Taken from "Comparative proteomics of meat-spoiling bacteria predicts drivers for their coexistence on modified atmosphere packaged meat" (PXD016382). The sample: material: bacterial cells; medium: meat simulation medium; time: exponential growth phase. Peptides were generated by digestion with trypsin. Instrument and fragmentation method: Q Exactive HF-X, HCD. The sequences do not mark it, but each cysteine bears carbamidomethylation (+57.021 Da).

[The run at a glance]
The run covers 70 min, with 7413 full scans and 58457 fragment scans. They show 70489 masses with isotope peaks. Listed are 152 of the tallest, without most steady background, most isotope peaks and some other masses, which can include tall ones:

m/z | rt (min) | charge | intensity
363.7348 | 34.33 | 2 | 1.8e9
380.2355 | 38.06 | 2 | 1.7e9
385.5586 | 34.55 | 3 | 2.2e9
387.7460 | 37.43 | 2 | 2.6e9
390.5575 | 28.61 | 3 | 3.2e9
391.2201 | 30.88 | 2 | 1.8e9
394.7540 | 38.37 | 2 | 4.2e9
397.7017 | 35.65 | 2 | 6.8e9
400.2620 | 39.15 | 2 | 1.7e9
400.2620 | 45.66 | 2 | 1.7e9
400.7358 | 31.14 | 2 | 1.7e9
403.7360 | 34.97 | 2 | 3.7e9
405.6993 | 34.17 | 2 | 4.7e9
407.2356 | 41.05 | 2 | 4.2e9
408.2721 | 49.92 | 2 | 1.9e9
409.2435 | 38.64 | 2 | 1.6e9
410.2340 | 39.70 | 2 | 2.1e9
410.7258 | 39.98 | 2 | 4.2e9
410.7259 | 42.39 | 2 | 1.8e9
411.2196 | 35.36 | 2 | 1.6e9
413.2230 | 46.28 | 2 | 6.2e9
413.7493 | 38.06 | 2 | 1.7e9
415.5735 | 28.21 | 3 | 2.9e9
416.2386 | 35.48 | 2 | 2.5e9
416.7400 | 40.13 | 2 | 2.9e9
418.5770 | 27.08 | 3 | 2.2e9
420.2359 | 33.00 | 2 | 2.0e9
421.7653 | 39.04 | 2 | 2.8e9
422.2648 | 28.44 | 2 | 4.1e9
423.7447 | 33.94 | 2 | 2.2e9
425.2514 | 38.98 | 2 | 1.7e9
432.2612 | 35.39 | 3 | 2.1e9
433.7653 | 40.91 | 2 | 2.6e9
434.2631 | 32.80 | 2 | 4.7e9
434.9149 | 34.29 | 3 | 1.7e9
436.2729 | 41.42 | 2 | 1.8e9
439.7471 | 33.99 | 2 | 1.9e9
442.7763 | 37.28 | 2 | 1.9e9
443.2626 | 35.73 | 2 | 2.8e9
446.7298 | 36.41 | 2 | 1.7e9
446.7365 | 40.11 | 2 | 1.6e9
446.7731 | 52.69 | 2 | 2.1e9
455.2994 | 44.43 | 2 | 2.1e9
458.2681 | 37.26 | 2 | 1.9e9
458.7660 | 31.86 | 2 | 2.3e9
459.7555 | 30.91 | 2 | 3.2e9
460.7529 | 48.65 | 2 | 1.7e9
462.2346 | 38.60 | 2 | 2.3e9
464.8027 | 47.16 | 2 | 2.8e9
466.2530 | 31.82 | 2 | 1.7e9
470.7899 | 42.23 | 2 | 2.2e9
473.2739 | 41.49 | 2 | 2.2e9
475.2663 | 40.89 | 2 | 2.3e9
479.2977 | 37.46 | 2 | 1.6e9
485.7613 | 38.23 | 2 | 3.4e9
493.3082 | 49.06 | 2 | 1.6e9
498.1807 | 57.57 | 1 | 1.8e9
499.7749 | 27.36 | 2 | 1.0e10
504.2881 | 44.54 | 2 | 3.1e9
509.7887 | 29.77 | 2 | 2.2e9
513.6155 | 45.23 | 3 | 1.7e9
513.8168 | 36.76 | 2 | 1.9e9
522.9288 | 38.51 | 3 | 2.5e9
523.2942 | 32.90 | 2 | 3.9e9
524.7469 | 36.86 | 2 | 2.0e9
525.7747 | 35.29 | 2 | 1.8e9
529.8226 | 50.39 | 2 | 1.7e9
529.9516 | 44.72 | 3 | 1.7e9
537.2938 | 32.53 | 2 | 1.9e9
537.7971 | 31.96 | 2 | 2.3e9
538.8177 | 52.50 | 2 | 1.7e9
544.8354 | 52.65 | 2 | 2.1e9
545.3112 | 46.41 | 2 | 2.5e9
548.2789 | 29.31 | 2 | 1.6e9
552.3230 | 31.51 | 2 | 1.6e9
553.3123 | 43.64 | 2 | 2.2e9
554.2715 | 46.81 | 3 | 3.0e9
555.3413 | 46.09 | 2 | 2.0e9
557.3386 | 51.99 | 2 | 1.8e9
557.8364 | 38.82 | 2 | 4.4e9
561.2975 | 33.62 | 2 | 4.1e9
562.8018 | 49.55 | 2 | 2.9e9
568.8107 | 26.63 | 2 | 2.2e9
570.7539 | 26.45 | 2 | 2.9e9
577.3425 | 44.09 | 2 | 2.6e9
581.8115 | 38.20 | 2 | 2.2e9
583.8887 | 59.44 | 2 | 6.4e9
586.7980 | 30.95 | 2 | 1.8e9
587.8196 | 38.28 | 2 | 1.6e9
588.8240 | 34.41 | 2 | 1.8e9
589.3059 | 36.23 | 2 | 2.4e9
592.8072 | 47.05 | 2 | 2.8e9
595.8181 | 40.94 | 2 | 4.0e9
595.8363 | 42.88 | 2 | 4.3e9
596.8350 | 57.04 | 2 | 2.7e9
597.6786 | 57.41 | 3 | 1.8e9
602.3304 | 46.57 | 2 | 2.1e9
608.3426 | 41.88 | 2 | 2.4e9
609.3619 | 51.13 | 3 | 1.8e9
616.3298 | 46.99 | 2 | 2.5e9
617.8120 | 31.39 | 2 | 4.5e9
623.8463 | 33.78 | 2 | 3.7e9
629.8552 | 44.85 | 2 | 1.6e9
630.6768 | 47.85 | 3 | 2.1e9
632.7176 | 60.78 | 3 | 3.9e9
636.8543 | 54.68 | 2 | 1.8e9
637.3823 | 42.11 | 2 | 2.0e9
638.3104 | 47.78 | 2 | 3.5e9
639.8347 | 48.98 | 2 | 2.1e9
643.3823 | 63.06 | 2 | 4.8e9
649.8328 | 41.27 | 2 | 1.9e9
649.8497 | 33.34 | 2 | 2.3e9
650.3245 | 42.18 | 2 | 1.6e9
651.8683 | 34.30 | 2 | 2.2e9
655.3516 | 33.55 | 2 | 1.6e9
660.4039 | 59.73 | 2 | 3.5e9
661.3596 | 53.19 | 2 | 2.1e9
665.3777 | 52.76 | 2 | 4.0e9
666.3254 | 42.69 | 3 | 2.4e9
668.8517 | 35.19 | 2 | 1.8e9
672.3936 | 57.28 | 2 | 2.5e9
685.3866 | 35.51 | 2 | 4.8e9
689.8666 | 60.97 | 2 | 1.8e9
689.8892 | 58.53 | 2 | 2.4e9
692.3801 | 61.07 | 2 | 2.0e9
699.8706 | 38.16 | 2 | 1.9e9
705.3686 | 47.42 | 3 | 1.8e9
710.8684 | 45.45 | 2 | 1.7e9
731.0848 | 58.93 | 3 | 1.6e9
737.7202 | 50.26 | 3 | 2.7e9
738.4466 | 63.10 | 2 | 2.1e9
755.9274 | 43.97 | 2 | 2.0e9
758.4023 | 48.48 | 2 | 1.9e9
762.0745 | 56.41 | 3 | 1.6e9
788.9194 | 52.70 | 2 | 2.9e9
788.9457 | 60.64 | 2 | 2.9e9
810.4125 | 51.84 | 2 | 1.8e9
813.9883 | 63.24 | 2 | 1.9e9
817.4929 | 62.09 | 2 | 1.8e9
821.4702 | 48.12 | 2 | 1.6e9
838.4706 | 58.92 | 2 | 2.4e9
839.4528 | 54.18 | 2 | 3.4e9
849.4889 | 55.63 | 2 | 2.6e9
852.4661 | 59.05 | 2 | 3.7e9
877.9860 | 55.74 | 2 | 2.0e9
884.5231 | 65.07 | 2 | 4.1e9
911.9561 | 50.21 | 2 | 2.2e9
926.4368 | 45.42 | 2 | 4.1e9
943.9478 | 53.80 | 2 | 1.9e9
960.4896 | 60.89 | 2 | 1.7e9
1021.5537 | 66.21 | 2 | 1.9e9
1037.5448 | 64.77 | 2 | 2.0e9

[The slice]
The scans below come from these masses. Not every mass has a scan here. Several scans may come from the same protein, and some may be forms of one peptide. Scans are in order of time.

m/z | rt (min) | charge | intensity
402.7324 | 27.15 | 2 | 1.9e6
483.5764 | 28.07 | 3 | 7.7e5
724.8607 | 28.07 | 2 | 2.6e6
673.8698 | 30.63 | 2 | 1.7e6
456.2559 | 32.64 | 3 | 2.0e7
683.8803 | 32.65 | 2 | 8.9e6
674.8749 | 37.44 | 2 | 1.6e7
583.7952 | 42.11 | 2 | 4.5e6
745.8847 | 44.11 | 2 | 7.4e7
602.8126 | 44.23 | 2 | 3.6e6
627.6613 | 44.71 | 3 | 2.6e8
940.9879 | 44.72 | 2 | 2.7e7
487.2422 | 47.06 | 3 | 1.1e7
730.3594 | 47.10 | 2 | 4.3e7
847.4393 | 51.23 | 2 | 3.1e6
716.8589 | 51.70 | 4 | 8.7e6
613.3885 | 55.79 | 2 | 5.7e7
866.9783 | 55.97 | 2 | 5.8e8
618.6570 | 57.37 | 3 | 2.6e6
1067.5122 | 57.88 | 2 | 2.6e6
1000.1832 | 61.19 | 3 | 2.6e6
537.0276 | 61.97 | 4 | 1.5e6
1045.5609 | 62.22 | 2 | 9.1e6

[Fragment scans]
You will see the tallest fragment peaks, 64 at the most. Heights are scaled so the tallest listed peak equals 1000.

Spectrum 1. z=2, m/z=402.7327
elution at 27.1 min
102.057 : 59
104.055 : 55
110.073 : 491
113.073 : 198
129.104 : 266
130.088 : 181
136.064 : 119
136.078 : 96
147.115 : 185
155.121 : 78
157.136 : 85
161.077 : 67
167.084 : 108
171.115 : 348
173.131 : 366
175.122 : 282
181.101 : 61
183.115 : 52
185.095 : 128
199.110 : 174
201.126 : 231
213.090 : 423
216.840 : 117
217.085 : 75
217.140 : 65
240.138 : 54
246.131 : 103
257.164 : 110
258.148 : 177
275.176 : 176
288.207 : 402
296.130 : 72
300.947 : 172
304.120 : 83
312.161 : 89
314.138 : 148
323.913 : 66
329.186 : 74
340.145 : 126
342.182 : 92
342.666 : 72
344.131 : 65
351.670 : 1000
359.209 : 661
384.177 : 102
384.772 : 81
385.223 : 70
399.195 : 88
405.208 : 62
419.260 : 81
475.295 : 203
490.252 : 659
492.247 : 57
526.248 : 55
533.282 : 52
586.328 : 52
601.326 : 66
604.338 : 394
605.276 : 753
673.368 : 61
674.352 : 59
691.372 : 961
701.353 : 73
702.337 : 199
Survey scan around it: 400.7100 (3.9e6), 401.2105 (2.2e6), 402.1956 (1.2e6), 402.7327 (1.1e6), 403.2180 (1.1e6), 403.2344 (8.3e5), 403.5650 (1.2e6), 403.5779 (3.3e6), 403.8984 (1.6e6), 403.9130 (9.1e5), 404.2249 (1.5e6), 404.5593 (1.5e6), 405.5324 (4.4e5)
Match: LSESIQK, probability 99%
From: SSD domain-containing protein (CNY62_04880, A0A1D2LNN9)
Fragment annotation:
y6 691.372
y5 604.338
a2 173.131
y1-H2O 129.104
b2 201.126
y4 475.295
y1 147.115
y1-NH3 130.088
y2-NH3 258.148
y2 275.176
y2-H2O 257.164
b3-H2O 312.161
b4-H2O 399.195
internal SES 304.120
internal SIQ 329.186
y6-H2O 673.368
immonium E 102.057
y6-NH3 674.352
y5-H2O 586.328
b2-H2O 183.115
Further peaks fit a co-eluting peptide: TPDMPSR (2+), giving y1 175.122, b2 199.110, b3 314.138, y3 359.209, y4 490.252, y5 605.276, y6 702.337

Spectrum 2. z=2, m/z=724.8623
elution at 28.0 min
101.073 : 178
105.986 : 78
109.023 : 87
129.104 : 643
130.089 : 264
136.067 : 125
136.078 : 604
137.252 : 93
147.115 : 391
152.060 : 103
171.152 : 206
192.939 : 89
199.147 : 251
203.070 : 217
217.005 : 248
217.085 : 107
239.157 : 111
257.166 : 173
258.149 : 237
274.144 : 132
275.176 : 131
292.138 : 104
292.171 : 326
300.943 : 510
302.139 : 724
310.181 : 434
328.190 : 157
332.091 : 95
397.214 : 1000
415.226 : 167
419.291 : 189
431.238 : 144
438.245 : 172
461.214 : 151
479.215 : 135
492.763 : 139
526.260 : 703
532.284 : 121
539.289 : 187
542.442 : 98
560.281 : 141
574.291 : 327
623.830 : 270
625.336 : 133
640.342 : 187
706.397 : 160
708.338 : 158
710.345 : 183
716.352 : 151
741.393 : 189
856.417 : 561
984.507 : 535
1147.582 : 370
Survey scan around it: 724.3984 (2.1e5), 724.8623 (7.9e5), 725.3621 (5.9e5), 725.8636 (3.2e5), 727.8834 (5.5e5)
Match: SDVYKDTTTYQK, probability 99%
From: SSD domain-containing protein (CNY62_04880, A0A1D2LNN9)
Fragment annotation:
b3 302.139
y1-H2O 129.104
immonium Y 136.078
y7 856.417
y8 984.507
y1 147.115
y9 1147.582
y9^2 574.291
y10^2 623.830
y1-NH3 130.089
y2-NH3 258.149
b2 203.070
y6 741.393
y5 640.342
y4 539.289
immonium Q 101.073
y2-H2O 257.166
y3 438.245
b6 708.338
precursor-NH3^2 716.352
y8^2 492.763
a3 274.144
y2 275.176

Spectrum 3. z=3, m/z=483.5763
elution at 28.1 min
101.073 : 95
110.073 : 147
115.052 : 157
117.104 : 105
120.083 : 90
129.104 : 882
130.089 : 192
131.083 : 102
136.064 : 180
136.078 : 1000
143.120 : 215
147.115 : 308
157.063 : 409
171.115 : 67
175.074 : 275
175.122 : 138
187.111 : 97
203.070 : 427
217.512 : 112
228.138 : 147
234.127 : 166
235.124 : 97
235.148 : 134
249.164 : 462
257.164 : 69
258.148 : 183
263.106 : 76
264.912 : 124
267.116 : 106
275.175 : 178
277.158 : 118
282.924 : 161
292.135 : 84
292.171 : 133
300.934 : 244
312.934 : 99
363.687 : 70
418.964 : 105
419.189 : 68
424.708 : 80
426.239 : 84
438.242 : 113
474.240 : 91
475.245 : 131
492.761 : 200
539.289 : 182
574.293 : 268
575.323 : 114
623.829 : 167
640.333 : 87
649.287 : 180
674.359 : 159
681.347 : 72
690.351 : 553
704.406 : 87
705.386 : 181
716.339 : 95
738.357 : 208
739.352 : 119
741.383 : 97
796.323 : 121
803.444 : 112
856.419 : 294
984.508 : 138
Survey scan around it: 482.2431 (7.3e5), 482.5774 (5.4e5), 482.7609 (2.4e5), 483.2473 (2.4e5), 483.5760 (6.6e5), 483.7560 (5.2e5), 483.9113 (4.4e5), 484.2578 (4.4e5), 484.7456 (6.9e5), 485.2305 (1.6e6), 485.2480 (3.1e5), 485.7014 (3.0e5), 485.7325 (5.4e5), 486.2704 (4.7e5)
Same neutral mass as scan 2, at another charge and at about the same time. Shared peaks include scan 2's y4, y5, y6, y7, y8, y8^2, y9^2 and y10^2.
Match: SDVYKDTTTYQK, probability 99%
From: SSD domain-containing protein (CNY62_04880, A0A1D2LNN9)
Fragment annotation:
immonium Y 136.078
y1-H2O 129.104
b2 203.070
y1 147.115
y7 856.419
a2 175.074
y9^2 574.293
y8^2 492.761
y1-NH3 130.089
y2-NH3 258.148
y4 539.289
y2 275.175
y10^2 623.829
y8 984.508
y3 438.242
y6 741.383
immonium Q 101.073
y5 640.333
y11^2 681.347
y2-H2O 257.164

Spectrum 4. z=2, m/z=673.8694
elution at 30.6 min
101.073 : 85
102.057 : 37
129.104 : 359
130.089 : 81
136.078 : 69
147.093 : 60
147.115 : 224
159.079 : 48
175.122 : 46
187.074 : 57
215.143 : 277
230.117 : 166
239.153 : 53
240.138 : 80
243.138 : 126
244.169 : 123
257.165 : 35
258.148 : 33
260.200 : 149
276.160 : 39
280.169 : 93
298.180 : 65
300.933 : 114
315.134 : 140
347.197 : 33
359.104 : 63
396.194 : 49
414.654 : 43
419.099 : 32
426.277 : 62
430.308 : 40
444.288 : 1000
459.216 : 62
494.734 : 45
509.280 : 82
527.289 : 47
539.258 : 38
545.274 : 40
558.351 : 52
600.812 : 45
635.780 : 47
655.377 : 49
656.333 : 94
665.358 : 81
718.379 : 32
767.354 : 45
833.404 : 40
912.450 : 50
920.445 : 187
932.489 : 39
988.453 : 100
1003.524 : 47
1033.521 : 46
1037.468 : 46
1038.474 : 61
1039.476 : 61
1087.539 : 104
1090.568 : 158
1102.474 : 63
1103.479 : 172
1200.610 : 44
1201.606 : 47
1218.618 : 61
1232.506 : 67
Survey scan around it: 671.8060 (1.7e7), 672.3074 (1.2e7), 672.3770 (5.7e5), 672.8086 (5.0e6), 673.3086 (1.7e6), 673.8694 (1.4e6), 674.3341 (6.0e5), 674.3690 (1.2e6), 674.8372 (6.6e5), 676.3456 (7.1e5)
Match: KQSANMQEAVIK, probability 99%
From: SSD domain-containing protein (CNY62_04880, A0A1D2LNN9)
Fragment annotation:
y1-H2O 129.104
y1 147.115
y10 1090.568
y2 260.200
b10 1087.539
b9 988.453
immonium Q 101.073
precursor-NH3^2 665.358
y1-NH3 130.089
b2-NH3 240.138
b8^2 459.216
y11 1218.618
b2-H2O 239.153
y9 1003.524
y11-NH3 1201.606
b11^2 600.812
b9^2 494.734
b11 1200.610
y4 430.308
y8 932.489
immonium E 102.057
b2 257.165
Further peaks fit a co-eluting peptide: GEQISDGNASIEK (2+), giving b2 187.074, y2 276.160, b3 315.134, y7 718.379, y8 833.404, y9 920.445, y10 1033.521

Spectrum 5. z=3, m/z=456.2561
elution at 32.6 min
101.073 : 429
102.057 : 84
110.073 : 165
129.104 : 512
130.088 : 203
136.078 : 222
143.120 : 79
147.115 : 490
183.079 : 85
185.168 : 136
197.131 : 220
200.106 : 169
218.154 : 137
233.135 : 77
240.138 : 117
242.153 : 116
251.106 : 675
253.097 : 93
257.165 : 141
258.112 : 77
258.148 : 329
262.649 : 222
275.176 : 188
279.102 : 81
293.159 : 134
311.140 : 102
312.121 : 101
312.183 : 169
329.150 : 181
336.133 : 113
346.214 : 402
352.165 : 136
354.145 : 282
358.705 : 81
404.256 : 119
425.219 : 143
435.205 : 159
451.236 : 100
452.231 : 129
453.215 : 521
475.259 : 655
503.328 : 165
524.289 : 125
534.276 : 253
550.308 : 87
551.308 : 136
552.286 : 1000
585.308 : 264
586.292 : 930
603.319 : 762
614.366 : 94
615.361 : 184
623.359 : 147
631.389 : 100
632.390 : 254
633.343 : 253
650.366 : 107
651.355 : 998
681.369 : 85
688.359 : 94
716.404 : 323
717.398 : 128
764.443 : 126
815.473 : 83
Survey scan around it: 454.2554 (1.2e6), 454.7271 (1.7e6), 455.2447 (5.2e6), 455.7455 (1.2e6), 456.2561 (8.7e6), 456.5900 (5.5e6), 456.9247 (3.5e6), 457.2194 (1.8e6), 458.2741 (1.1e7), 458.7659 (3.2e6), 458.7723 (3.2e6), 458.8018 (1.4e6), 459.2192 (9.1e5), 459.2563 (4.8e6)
Match: TN(deam)HVVVIQEAQK, probability 95%
From: Alpha-ketoacid dehydrogenase subunit beta (pdhB, A0A1D2LSI4)
Fragment annotation:
b5 552.286
b6 651.355
y5-NH3 586.292
y5 603.319
y4 475.259
b4 453.215
y1-H2O 129.104
y1 147.115
immonium Q 101.073
y3 346.214
y2-NH3 258.148
y6 716.404
b3 354.145
y5-H2O 585.308
b5-H2O 534.276
y1-NH3 130.088
y2 275.176
internal QEA 329.150
internal AQ 200.106
immonium H 110.073
b4-H2O 435.205
a6 623.359
a4 425.219
y2-H2O 257.165
internal N(deam)HV 352.165
y5-H2O^2 293.159
b7 764.443
a5 524.289
internal IQ 242.153
b3-H2O 336.133
internal QEA-H2O 311.140
internal N(deam)HVV 451.236
internal N(deam)H 253.097
immonium E 102.057
y7 815.473
y6^2 358.705
internal QE 258.112

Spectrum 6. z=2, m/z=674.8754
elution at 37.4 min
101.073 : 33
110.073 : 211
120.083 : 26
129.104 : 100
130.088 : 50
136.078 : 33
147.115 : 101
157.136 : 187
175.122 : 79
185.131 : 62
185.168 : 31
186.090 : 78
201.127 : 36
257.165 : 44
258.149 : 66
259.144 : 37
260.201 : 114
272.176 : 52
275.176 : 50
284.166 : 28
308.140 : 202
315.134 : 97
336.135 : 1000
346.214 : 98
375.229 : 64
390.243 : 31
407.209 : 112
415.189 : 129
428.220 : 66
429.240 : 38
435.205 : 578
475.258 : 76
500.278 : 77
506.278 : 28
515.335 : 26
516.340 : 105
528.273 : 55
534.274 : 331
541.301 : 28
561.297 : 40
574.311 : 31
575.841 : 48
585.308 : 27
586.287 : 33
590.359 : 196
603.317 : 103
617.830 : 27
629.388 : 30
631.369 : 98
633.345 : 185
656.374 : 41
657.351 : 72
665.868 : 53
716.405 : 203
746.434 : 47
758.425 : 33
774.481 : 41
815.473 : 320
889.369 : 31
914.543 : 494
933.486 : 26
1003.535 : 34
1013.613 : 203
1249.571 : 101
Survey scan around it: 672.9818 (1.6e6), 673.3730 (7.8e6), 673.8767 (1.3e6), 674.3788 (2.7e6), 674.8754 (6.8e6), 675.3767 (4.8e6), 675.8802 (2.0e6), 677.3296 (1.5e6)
Compared with scan 5, this peptide measures about 18.01 Da lighter. The peaks in common include that scan's y1, y2, y3, y4, y5, y6 and y7. Shifted by that mass: that scan's b3 to 336.135, b4 to 435.205, b5 to 534.274, b6 to 633.345, b7 to 746.434.
Match: TN(-nh3)HVVVIQEAQK, probability 75%
From: Alpha-ketoacid dehydrogenase subunit beta (pdhB, A0A1D2LSI4), if the peptide is right
Fragment annotation:
b3 336.135
b4 435.205
y8 914.543
b5 534.274
y7 815.473
immonium H 110.073
y9 1013.613
y6 716.405
a3 308.140
b6 633.345
a4 407.209
y5 603.317
y1 147.115
y1-H2O 129.104
y3 346.214
y4 475.258
y2-NH3 258.149
precursor-H2O^2 665.868
y2 275.176
y1-NH3 130.088
y10^2 575.841
b7 746.434
y2-H2O 257.165
b8-NH3^2 429.240
b9 1003.535
immonium Q 101.073
y5-NH3 586.287
a5 506.278
y5-H2O 585.308

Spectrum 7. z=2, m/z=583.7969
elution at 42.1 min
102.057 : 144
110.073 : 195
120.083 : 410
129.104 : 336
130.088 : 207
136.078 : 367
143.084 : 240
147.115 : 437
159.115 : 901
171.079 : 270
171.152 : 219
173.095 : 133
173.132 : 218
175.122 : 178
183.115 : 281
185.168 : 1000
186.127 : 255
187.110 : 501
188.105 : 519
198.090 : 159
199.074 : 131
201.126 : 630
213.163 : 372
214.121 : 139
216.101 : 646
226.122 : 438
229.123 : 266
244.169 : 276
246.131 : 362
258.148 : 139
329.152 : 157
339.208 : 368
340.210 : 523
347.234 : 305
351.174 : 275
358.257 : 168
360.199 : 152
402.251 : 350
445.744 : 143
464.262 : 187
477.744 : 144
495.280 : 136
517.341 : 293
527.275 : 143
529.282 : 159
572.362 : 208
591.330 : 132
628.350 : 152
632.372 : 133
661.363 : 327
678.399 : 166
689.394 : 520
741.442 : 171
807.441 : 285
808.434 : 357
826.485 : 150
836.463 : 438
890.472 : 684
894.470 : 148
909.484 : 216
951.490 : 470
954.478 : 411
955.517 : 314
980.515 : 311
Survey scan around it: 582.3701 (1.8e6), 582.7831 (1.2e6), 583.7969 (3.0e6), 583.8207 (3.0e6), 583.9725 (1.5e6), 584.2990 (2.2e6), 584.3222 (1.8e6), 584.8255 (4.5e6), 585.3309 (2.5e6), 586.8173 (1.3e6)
Match: NTDFGDGITVK, probability 99%
From: SSD domain-containing protein (CNY62_04880, A0A1D2LNN9)
Fragment annotation:
b2 216.101
y7 689.394
a2 188.105
y9 951.490
y8 836.463
y1 147.115
immonium F 120.083
y1-H2O 129.104
y3 347.234
y5 517.341
y1-NH3 130.088
b2-H2O 198.090
y6 632.372
b2-NH3 199.074
Further peaks fit a co-eluting peptide: SVATFGDSAALK (2+), giving b2 187.110, b3 258.148, y7 661.363, y8 808.434, y9 909.484, y10 980.515

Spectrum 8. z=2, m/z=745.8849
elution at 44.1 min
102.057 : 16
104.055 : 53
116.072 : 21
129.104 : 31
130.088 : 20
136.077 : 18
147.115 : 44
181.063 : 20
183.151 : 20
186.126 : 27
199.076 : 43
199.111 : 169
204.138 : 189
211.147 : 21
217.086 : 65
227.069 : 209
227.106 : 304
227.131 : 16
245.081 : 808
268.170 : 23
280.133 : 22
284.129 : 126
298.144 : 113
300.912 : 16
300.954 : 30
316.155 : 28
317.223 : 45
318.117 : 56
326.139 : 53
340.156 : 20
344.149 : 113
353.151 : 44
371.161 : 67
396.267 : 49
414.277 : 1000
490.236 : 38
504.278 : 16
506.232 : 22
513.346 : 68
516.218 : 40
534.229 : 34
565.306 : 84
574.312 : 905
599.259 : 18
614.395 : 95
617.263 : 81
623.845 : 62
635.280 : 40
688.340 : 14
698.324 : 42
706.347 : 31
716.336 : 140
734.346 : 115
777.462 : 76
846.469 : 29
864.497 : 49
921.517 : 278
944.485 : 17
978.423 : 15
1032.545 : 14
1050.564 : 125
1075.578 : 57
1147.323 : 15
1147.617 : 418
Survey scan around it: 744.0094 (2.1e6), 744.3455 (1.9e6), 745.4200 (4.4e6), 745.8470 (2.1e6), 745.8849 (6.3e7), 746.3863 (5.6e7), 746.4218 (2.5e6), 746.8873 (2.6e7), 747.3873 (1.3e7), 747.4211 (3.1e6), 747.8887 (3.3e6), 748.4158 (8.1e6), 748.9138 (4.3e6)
Match: EDVPEGSYTVPLGK, probability 99%
From: Alpha-ketoacid dehydrogenase subunit beta (pdhB, A0A1D2LSI4)
Fragment annotation:
y4 414.277
y11^2 574.312
b2 245.081
y11 1147.617
internal PE 227.106
y9 921.517
b2-H2O 227.069
y2 204.138
internal PE-CO 199.111
internal PEG 284.129
y10 1050.564
b3 344.149
y6 614.395
y11-H2O^2 565.306
y7 777.462
y5 513.346
internal PEGS 371.161
a2 217.086
y12^2 623.845
b3-H2O 326.139
y8 864.497
y4-H2O 396.267
y3 317.223
y1 147.115
internal PEGSYT 635.280
internal PEGSY 534.229
y1-H2O 129.104
a3 316.155
y2-H2O 186.126
internal PLG 268.170
internal PL 211.147
internal PL-CO 183.151
y1-NH3 130.088
immonium Y 136.077
a1 102.057
b9 978.423
y10-H2O 1032.545

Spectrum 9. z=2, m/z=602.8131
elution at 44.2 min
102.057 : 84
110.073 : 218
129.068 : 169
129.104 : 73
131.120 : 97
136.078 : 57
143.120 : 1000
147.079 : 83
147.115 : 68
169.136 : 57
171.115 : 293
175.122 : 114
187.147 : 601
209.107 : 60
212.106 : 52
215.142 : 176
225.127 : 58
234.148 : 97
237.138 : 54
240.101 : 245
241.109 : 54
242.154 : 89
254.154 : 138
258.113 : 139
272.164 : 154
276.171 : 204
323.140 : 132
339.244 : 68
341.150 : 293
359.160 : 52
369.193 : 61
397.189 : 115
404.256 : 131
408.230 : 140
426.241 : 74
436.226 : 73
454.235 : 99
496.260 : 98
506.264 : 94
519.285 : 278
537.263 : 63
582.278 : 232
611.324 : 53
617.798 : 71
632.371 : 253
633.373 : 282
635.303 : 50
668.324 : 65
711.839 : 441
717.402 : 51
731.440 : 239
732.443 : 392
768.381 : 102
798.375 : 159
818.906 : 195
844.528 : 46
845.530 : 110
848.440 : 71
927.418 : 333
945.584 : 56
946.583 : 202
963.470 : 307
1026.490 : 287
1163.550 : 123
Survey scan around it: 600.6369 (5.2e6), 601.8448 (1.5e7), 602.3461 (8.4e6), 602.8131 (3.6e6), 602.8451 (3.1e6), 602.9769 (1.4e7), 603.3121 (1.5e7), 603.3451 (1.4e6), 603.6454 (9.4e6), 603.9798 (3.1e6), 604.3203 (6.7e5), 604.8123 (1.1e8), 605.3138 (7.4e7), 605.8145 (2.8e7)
Match: IQDMDNSLLR, probability 90%
From: SSD domain-containing protein (CNY62_04880, A0A1D2LNN9)
Fragment annotation:
y8 963.470
y1 175.122
b2 242.154
y7 848.440
y9-H2O^2 537.263
b2-NH3 225.127
y6 717.402
Further peaks fit a co-eluting peptide: GITISTAHVEYETETR (3+), giving b2 171.115, b3 272.164, y2 276.171, y4 506.264, y6 798.375, y7 927.418, y8 1026.490, y9 1163.550

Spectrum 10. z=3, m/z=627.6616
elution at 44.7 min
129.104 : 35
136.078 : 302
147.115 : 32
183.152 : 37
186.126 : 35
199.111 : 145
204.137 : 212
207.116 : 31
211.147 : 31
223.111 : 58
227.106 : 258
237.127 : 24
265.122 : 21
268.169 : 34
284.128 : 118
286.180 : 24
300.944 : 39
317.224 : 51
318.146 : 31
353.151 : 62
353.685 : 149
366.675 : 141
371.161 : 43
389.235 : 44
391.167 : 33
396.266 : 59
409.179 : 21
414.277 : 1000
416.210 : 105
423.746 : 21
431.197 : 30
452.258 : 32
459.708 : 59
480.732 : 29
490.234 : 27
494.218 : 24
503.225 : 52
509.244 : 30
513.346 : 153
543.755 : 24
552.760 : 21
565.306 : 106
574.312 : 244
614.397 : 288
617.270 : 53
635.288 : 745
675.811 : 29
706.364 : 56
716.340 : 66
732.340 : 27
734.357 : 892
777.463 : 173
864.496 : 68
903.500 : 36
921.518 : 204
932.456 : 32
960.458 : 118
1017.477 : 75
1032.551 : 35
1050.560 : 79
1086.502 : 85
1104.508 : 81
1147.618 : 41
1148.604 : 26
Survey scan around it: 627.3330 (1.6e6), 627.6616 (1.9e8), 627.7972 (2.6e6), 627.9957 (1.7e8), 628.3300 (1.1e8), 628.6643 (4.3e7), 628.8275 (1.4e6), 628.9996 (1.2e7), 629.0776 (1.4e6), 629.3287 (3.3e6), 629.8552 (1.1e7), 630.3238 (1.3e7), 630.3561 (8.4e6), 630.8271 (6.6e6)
Against scan 8, the neutral mass is about 390.21 Da heavier. Recurring here: scan 8's y5, y6, y7, y8, y9, y10, y11 and y11^2. Moved by the same mass: that scan's b2 to 635.288 (b5 here), b3 to 734.357 (b6 here).
Match: SFREDVPEGSYTVPLGK, probability 99%
From: Alpha-ketoacid dehydrogenase subunit beta (pdhB, A0A1D2LSI4)
Fragment annotation:
y4 414.277
b6 734.357
b5 635.288
immonium Y 136.078
y6 614.397
internal PE 227.106
y11^2 574.312
y2 204.137
y9 921.518
y7 777.463
y5 513.346
internal PE-CO 199.111
b8 960.458
internal PEG 284.128
y11-H2O^2 565.306
b7^2 416.210
b10-H2O 1086.502
b10 1104.508
y10 1050.560
b9 1017.477
y8 864.496
b6-H2O 716.340
y4-H2O 396.266
a6 706.364
y3 317.224
y7^2 389.235
internal PEGS 371.161
y11 1147.618
internal PL-CO 183.152
y9-H2O 903.500
y1-H2O 129.104
y10-H2O 1032.551
y2-H2O 186.126
internal PLG 268.169
y9-H2O^2 452.258
y1 147.115
a8 932.456
b5^2 318.146
a2 207.116
internal PL 211.147
b9^2 509.244
b12-H2O^2 675.811
b8^2 480.732
b10-H2O^2 543.755
internal YT-CO 237.127
y8-H2O^2 423.746
b10^2 552.760
internal GSYT 409.179
internal YT 265.122

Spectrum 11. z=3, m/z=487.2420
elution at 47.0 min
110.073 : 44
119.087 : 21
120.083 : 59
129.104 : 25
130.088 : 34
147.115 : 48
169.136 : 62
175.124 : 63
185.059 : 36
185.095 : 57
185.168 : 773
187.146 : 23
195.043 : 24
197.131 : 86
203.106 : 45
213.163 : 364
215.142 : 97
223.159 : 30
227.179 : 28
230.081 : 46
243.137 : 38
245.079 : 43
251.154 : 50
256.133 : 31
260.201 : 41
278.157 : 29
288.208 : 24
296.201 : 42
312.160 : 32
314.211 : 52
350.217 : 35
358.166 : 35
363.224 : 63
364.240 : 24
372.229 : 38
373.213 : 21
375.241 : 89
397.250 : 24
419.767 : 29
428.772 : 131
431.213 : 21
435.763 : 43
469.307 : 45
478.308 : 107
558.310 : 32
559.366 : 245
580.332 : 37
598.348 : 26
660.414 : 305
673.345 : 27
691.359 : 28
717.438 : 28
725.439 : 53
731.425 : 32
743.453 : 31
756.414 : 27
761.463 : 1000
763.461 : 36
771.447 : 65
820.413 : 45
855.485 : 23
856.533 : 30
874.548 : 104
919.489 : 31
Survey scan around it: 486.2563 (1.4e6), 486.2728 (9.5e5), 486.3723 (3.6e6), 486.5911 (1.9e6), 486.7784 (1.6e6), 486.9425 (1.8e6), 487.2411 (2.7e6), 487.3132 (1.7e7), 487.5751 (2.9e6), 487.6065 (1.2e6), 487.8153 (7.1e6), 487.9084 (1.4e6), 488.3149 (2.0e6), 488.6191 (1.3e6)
Match: DNDPVVFLEHM(ox)K, probability 90%
From: Alpha-ketoacid dehydrogenase subunit beta (pdhB, A0A1D2LSI4)
Fragment annotation:
immonium F 120.083
y1 147.115
b2 230.081
y6 820.413
immonium H 110.073
y1-NH3 130.088
y9^2 558.310
y7 919.489
y5 673.345
y6-CH4SO 756.414
y1-H2O 129.104
y7-CH4SO 855.485
y3 431.213

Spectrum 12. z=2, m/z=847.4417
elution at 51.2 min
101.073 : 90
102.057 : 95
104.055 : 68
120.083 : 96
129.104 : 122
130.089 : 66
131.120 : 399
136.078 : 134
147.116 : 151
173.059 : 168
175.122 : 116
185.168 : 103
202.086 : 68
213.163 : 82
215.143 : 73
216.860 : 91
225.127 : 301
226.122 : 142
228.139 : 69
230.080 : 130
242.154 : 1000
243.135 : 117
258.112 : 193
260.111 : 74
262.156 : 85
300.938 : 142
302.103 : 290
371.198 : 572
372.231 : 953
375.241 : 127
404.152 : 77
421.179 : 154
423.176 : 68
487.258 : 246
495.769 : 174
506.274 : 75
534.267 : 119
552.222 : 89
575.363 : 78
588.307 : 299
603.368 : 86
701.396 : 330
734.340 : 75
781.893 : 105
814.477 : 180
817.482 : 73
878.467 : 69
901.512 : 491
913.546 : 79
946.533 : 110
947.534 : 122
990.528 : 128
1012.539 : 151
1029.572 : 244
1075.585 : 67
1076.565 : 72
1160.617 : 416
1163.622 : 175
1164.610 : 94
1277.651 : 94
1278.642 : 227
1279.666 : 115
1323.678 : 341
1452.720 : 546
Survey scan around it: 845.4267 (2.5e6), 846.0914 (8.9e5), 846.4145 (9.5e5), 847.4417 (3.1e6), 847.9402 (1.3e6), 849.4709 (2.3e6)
Match: IQEYMQSLLTDPQK, probability 99%
From: SSD domain-containing protein (CNY62_04880, A0A1D2LNN9)
Fragment annotation:
b2 242.154
y3 372.231
b3 371.198
y12 1452.720
y8 901.512
y10 1160.617
y11 1323.678
y6 701.396
b2-NH3 225.127
y5 588.307
y4 487.258
y9 1029.572
internal QE 258.112
y7 814.477
internal QEY 421.179
y1 147.116
y9-NH3 1012.539
internal PQ 226.122
immonium Y 136.078
y1-H2O 129.104
b4 534.267
y13-H2O^2 781.893
immonium E 102.057
immonium Q 101.073
internal QEYM 552.222
internal MQ 260.111
internal LT 215.143
immonium M 104.055
internal YMQ 423.176
y1-NH3 130.089
Further peaks fit a co-eluting peptide: GDELDSEEELTVLSR (2+), giving b2 173.059, y1 175.122, y2 262.156, b3 302.103, y3 375.241, y5 575.363, y8 946.533, y9 1075.585

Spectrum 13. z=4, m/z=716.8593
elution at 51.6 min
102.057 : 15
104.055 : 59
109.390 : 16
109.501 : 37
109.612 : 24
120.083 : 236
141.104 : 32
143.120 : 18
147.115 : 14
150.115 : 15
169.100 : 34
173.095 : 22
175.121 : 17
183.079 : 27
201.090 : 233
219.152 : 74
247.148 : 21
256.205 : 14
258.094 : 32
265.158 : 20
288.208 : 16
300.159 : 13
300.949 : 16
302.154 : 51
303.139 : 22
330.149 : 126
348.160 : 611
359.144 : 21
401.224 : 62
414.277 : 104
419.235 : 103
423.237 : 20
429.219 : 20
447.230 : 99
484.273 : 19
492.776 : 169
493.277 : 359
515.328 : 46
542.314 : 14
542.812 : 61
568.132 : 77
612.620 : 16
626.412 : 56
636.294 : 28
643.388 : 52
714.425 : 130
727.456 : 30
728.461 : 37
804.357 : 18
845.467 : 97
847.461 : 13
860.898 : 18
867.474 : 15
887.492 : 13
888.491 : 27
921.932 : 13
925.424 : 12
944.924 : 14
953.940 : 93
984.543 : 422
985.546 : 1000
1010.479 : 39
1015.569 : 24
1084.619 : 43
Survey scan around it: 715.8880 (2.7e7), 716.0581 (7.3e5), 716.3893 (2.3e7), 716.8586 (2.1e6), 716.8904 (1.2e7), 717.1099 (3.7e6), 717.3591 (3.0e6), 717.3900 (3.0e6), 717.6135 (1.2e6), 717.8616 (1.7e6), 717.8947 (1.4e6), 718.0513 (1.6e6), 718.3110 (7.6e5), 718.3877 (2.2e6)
Match: APFGGGVHTPEM(ox)HADSLEGLMAQTPGLK, probability 90%
From: Alpha-ketoacid dehydrogenase subunit beta (pdhB, A0A1D2LSI4)
Fragment annotation:
immonium F 120.083
y7 714.425
y4 414.277
y8 845.467
b19^2 953.940
immonium M 104.055
y6 643.388
internal PFG 302.154
y5 515.328
b20^2 1010.479
b2 169.100
a2 141.104
b19^3 636.294
y10 1015.569
y8^2 423.237
b17^2 860.898
b16^2 804.357
immonium E 102.057
b19-H2O^2 944.924
y1 147.115
internal LEG 300.159
b18^2 925.424
Further peaks fit a co-eluting peptide: EAFVPCTPAGIIR (2+), giving y1 175.121, b2 201.090, y2 288.208, b3 348.160, b4 447.230, y6 626.412, y7 727.456, y8 887.492, y9 984.543

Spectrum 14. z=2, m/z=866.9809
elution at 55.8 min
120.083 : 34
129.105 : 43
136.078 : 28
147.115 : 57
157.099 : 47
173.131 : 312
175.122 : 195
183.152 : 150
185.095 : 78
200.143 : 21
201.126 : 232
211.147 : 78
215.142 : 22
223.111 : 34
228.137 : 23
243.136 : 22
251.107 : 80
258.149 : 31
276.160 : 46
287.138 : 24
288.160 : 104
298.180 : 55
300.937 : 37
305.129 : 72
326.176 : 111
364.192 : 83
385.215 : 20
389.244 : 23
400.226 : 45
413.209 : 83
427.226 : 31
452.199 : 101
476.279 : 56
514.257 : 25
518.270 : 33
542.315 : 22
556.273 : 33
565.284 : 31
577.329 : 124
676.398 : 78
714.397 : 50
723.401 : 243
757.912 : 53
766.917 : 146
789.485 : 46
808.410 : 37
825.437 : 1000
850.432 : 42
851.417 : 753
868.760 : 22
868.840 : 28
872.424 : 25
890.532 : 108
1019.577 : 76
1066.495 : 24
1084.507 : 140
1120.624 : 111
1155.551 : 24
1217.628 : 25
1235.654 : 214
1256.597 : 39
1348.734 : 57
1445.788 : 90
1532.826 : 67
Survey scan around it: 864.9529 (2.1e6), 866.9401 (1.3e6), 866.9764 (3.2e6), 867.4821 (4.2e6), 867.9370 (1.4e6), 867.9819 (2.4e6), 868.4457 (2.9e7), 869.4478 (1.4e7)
Match: TVSPIDTETLVTSIEK, probability 99%
From: Alpha-ketoacid dehydrogenase subunit beta (pdhB, A0A1D2LSI4)
Fragment annotation:
a2 173.131
y13^2 723.401
b2 201.126
y11 1235.654
y14^2 766.917
y5 577.329
internal PID 326.176
y10 1120.624
y8 890.532
b3 288.160
y13 1445.788
internal SPID 413.209
y6 676.398
y9 1019.577
y14 1532.826
y1 147.115
y12 1348.734
y4 476.279
internal SPI 298.180
y14-H2O^2 757.912
y13-H2O^2 714.397
y7 789.485
y2 276.160
y1-H2O 129.105
internal PIDTE 556.273
internal PIDT 427.226
y2-H2O 258.149
y3 389.244
b4 385.215

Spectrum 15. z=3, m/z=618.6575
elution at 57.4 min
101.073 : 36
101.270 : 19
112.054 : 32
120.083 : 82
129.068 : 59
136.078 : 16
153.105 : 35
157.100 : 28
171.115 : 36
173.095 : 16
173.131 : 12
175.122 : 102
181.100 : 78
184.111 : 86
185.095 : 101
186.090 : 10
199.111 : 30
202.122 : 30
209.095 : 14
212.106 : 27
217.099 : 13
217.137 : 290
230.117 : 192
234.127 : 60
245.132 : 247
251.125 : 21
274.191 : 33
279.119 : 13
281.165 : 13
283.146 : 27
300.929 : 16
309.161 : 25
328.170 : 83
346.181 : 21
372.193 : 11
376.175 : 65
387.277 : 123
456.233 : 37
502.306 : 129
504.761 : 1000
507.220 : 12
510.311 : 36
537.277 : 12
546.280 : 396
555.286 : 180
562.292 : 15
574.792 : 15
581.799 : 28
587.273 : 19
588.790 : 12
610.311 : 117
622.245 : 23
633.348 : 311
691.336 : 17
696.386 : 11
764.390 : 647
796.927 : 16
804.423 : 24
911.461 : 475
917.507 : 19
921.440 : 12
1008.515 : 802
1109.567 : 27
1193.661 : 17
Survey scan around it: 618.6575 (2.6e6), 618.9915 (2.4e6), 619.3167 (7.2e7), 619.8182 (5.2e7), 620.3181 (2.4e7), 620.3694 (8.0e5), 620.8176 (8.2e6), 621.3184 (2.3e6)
Match: NFGGDGIYLLLEGDKDK, probability 90%
From: SSD domain-containing protein (CNY62_04880, A0A1D2LNN9)
Fragment annotation:
immonium F 120.083
a2 234.127
y7 804.423
y8 917.507
y6 691.336
y10 1193.661
immonium Y 136.078
y15^2 796.927
y5 562.292

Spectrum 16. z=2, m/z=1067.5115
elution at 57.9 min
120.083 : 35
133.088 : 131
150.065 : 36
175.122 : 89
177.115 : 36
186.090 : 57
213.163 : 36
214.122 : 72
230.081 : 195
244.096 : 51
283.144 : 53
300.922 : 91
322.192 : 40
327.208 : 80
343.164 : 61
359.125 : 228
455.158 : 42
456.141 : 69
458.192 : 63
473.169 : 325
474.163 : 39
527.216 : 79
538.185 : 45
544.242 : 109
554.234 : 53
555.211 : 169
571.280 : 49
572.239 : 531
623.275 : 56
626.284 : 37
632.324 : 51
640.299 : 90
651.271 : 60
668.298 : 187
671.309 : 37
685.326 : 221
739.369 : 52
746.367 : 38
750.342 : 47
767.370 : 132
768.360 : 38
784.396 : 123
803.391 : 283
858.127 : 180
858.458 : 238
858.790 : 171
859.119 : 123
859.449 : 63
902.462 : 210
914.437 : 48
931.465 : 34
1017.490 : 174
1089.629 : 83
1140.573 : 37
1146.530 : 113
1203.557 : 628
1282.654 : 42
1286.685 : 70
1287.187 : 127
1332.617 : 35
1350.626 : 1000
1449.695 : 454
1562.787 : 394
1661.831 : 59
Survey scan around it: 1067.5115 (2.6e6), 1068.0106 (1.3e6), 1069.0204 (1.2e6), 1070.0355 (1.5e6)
Match: NDENVLVFGEDVGNN(-nh3)GGVFR, probability 60%; else NDENVLVFGEDVGN(-nh3)NGGVFR, probability 10%
Too few site-determining ions to place the modification firmly.
From: Alpha-ketoacid dehydrogenase subunit beta (pdhB, A0A1D2LSI4), if the peptide is right
Fragment annotation, taking the likeliest candidate:
y13 1350.626
y12 1203.557
b5 572.239
y14 1449.695
y15 1562.787
b4 473.169
y8 803.391
b3 359.125
b6 685.326
y9 902.462
b2 230.081
b6-NH3 668.298
y10 1017.490
b5-NH3 555.211
b7-NH3 767.370
b7 784.396
y11 1146.530
a5 544.242
y1 175.122
internal NVL 327.208
internal NV 214.122
b4-NH3 456.141
internal DENV 458.192
internal ENV 343.164
b5-H2O 554.234
y6 632.324
internal EN 244.096
b8-NH3 914.437
b4-H2O 455.158
y2 322.192
y7 746.367
internal VL 213.163
immonium F 120.083
y13-H2O 1332.617
b8 931.465

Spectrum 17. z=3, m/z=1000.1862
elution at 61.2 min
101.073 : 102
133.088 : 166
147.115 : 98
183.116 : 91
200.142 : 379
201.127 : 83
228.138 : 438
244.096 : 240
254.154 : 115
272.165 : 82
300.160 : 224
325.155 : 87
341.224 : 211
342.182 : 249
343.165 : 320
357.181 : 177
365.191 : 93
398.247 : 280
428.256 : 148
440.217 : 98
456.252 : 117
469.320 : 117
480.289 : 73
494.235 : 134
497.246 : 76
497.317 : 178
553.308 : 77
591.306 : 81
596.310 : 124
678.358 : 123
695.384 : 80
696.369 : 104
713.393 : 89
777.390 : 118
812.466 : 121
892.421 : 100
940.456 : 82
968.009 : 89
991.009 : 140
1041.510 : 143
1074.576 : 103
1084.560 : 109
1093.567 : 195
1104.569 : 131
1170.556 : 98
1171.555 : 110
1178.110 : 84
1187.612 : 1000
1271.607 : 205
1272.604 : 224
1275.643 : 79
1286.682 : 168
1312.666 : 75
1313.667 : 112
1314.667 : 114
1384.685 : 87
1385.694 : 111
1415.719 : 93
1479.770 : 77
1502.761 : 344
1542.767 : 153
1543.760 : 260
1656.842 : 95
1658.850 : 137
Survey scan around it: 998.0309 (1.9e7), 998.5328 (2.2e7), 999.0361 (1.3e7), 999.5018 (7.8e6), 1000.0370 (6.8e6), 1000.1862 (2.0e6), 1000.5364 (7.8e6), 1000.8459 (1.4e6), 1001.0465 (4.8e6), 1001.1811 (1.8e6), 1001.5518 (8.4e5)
Match: VTAADSVFPFAQAETAWLPNKTDIYN(deam)K, probability 30%; else VTAADSVFPFAQAETAWLPN(deam)KTDIYNK, probability 25%
Too few site-determining ions to place the modification firmly.
From: Alpha-ketoacid dehydrogenase subunit beta (pdhB, A0A1D2LSI4), if the peptide is right
Fragment annotation, taking the likeliest candidate:
y9 1093.567
y19^2 1104.569
b3-H2O 254.154
immonium Q 101.073
y1 147.115
b5-H2O 440.217
b2-H2O 183.116
y20^2 1178.110
b2 201.127
b3 272.165

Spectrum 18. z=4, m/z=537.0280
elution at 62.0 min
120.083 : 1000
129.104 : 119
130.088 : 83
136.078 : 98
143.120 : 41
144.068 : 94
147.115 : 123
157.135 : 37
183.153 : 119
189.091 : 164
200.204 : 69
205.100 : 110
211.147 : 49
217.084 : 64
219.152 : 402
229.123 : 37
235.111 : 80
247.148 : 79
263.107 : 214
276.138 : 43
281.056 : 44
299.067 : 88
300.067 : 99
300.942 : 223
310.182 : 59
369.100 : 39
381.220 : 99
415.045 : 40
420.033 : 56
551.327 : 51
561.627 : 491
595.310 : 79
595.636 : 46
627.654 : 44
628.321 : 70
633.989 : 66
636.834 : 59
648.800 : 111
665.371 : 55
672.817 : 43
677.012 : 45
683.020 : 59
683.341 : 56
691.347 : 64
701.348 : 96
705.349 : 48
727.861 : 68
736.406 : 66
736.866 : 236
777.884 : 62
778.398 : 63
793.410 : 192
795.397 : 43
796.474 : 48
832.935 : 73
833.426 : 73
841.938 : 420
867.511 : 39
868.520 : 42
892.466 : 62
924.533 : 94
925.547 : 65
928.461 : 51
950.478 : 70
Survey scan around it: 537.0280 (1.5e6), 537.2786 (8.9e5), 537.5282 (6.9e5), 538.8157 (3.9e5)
Match: VFDTPLAESAIGGLANGLAYK with a calcium ion in place of two protons (+37.947 Da); the site is not settled, probability 90%
From: Alpha-ketoacid dehydrogenase subunit beta (pdhB, A0A1D2LSI4)
Fragment annotation:
immonium F 120.083
y17^2 841.938
a2 219.152
y15^2 736.866
internal FD 263.107
y16^2 793.410
internal DT-CO 189.091
y1 147.115
y1-H2O 129.104
internal PL-CO 183.153
y3 381.220
immonium Y 136.078
y14^2 701.348
y1-NH3 130.088
internal AY 235.111
b2 247.148
y17-NH3^2 833.426
y17-H2O^2 832.935
y15-H2O^2 727.861
y7 736.406
internal DT 217.084
y18^2 892.466
y2 310.182
y6 665.371
y5 551.327
internal PL 211.147

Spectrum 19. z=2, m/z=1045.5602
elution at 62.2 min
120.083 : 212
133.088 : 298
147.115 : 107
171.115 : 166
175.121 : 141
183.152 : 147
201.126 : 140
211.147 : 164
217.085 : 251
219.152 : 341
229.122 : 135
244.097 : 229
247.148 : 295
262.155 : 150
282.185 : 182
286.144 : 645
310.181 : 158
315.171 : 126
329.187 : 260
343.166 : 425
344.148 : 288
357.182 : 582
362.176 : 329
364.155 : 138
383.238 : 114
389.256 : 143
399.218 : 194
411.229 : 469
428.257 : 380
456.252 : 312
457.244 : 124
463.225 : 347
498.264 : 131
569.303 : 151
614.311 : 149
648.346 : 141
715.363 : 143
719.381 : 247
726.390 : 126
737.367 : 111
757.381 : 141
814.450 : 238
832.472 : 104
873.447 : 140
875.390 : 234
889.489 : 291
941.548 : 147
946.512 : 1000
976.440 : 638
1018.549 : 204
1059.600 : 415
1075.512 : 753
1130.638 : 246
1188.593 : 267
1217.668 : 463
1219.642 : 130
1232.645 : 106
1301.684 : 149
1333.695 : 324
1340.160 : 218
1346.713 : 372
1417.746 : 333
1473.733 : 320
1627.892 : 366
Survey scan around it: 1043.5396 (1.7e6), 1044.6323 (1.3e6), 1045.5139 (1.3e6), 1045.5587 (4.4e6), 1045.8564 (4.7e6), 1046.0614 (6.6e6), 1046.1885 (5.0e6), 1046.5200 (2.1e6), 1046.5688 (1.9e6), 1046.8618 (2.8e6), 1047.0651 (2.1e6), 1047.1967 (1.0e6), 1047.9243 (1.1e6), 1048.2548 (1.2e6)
Against scan 18, this peptide measures about 54.98 Da lighter. The peaks in common include scan 18's b2, y1 and y2. Moved by the same mass, divided by the ion's charge: that scan's y17^2 to 814.450.
Match: VFDTPLAESAIGGLAN(-nh3)GLAYK, probability 70%
From: Alpha-ketoacid dehydrogenase subunit beta (pdhB, A0A1D2LSI4), if the peptide is right
Fragment annotation:
y10 946.512
internal PLAE 411.229
y13 1217.668
y11 1059.600
y14 1346.713
y17 1627.892
b4 463.225
a2 219.152
y15 1417.746
b3 362.176
b2 247.148
y9 889.489
internal SAIG 329.187
y7 719.381
y12 1130.638
y17^2 814.450
immonium F 120.083
internal PLA 282.185
y2 310.181
internal PLAESA 569.303
y6 648.346
b8 873.447
internal FDT 364.155
internal PLAES 498.264
b7-H2O 726.390
y1 147.115
y8 832.472

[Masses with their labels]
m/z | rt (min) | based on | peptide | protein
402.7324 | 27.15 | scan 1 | LSESIQK | SSD domain-containing protein (A0A1D2LNN9)
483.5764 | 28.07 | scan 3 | SDVYKDTTTYQK | SSD domain-containing protein (A0A1D2LNN9)
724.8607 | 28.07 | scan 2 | SDVYKDTTTYQK | SSD domain-containing protein (A0A1D2LNN9)
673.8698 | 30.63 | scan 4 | KQSANMQEAVIK | SSD domain-containing protein (A0A1D2LNN9)
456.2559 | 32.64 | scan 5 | TN(deam)HVVVIQEAQK | pdhB
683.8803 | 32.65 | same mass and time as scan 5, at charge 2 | TN(deam)HVVVIQEAQK | pdhB
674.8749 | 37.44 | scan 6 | TN(-nh3)HVVVIQEAQK (uncertain) | pdhB, if the peptide is right
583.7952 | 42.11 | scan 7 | NTDFGDGITVK | SSD domain-containing protein (A0A1D2LNN9)
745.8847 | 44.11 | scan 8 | EDVPEGSYTVPLGK | pdhB
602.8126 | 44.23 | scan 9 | IQDMDNSLLR | SSD domain-containing protein (A0A1D2LNN9)
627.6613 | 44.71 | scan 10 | SFREDVPEGSYTVPLGK | pdhB
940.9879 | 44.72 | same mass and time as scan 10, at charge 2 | SFREDVPEGSYTVPLGK | pdhB
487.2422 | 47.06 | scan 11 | DNDPVVFLEHM(ox)K | pdhB
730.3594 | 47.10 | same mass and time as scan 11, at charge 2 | DNDPVVFLEHM(ox)K | pdhB
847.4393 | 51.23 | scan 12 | IQEYMQSLLTDPQK | SSD domain-containing protein (A0A1D2LNN9)
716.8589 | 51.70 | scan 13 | APFGGGVHTPEM(ox)HADSLEGLMAQTPGLK | pdhB
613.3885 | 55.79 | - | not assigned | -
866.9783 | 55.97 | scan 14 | TVSPIDTETLVTSIEK | pdhB
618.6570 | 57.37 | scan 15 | NFGGDGIYLLLEGDKDK | SSD domain-containing protein (A0A1D2LNN9)
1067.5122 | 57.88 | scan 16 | NDENVLVFGEDVGNN(-nh3)GGVFR (uncertain) | pdhB, if the peptide is right
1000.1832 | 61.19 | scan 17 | VTAADSVFPFAQAETAWLPNKTDIYN(deam)K (only a guess) | pdhB, if the peptide is right
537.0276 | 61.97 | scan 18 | VFDTPLAESAIGGLANGLAYK plus a calcium ion in place of two protons (+37.947 Da), site not determined | pdhB
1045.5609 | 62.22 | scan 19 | VFDTPLAESAIGGLAN(-nh3)GLAYK (uncertain) | pdhB, if the peptide is right

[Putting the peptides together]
- Scans 1, 2, 3, 4, 7, 9, 12 and 15: 7 peptides of SSD domain-containing protein (CNY62_04880, A0A1D2LNN9). These scans cover residues 51-79, 133-139, 165-178, 224-235, 240-249 and 302-312 of its 861 residues.
- Scans 5, 8, 10, 11, 13, 14 and 18: 7 peptides of Alpha-ketoacid dehydrogenase subunit beta (pdhB, A0A1D2LSI4). These scans cover residues 53-73, 117-144, 164-175, 179-195 and 238-265 of its 325 residues. Scans 6, 16, 17 and 19 may belong here too.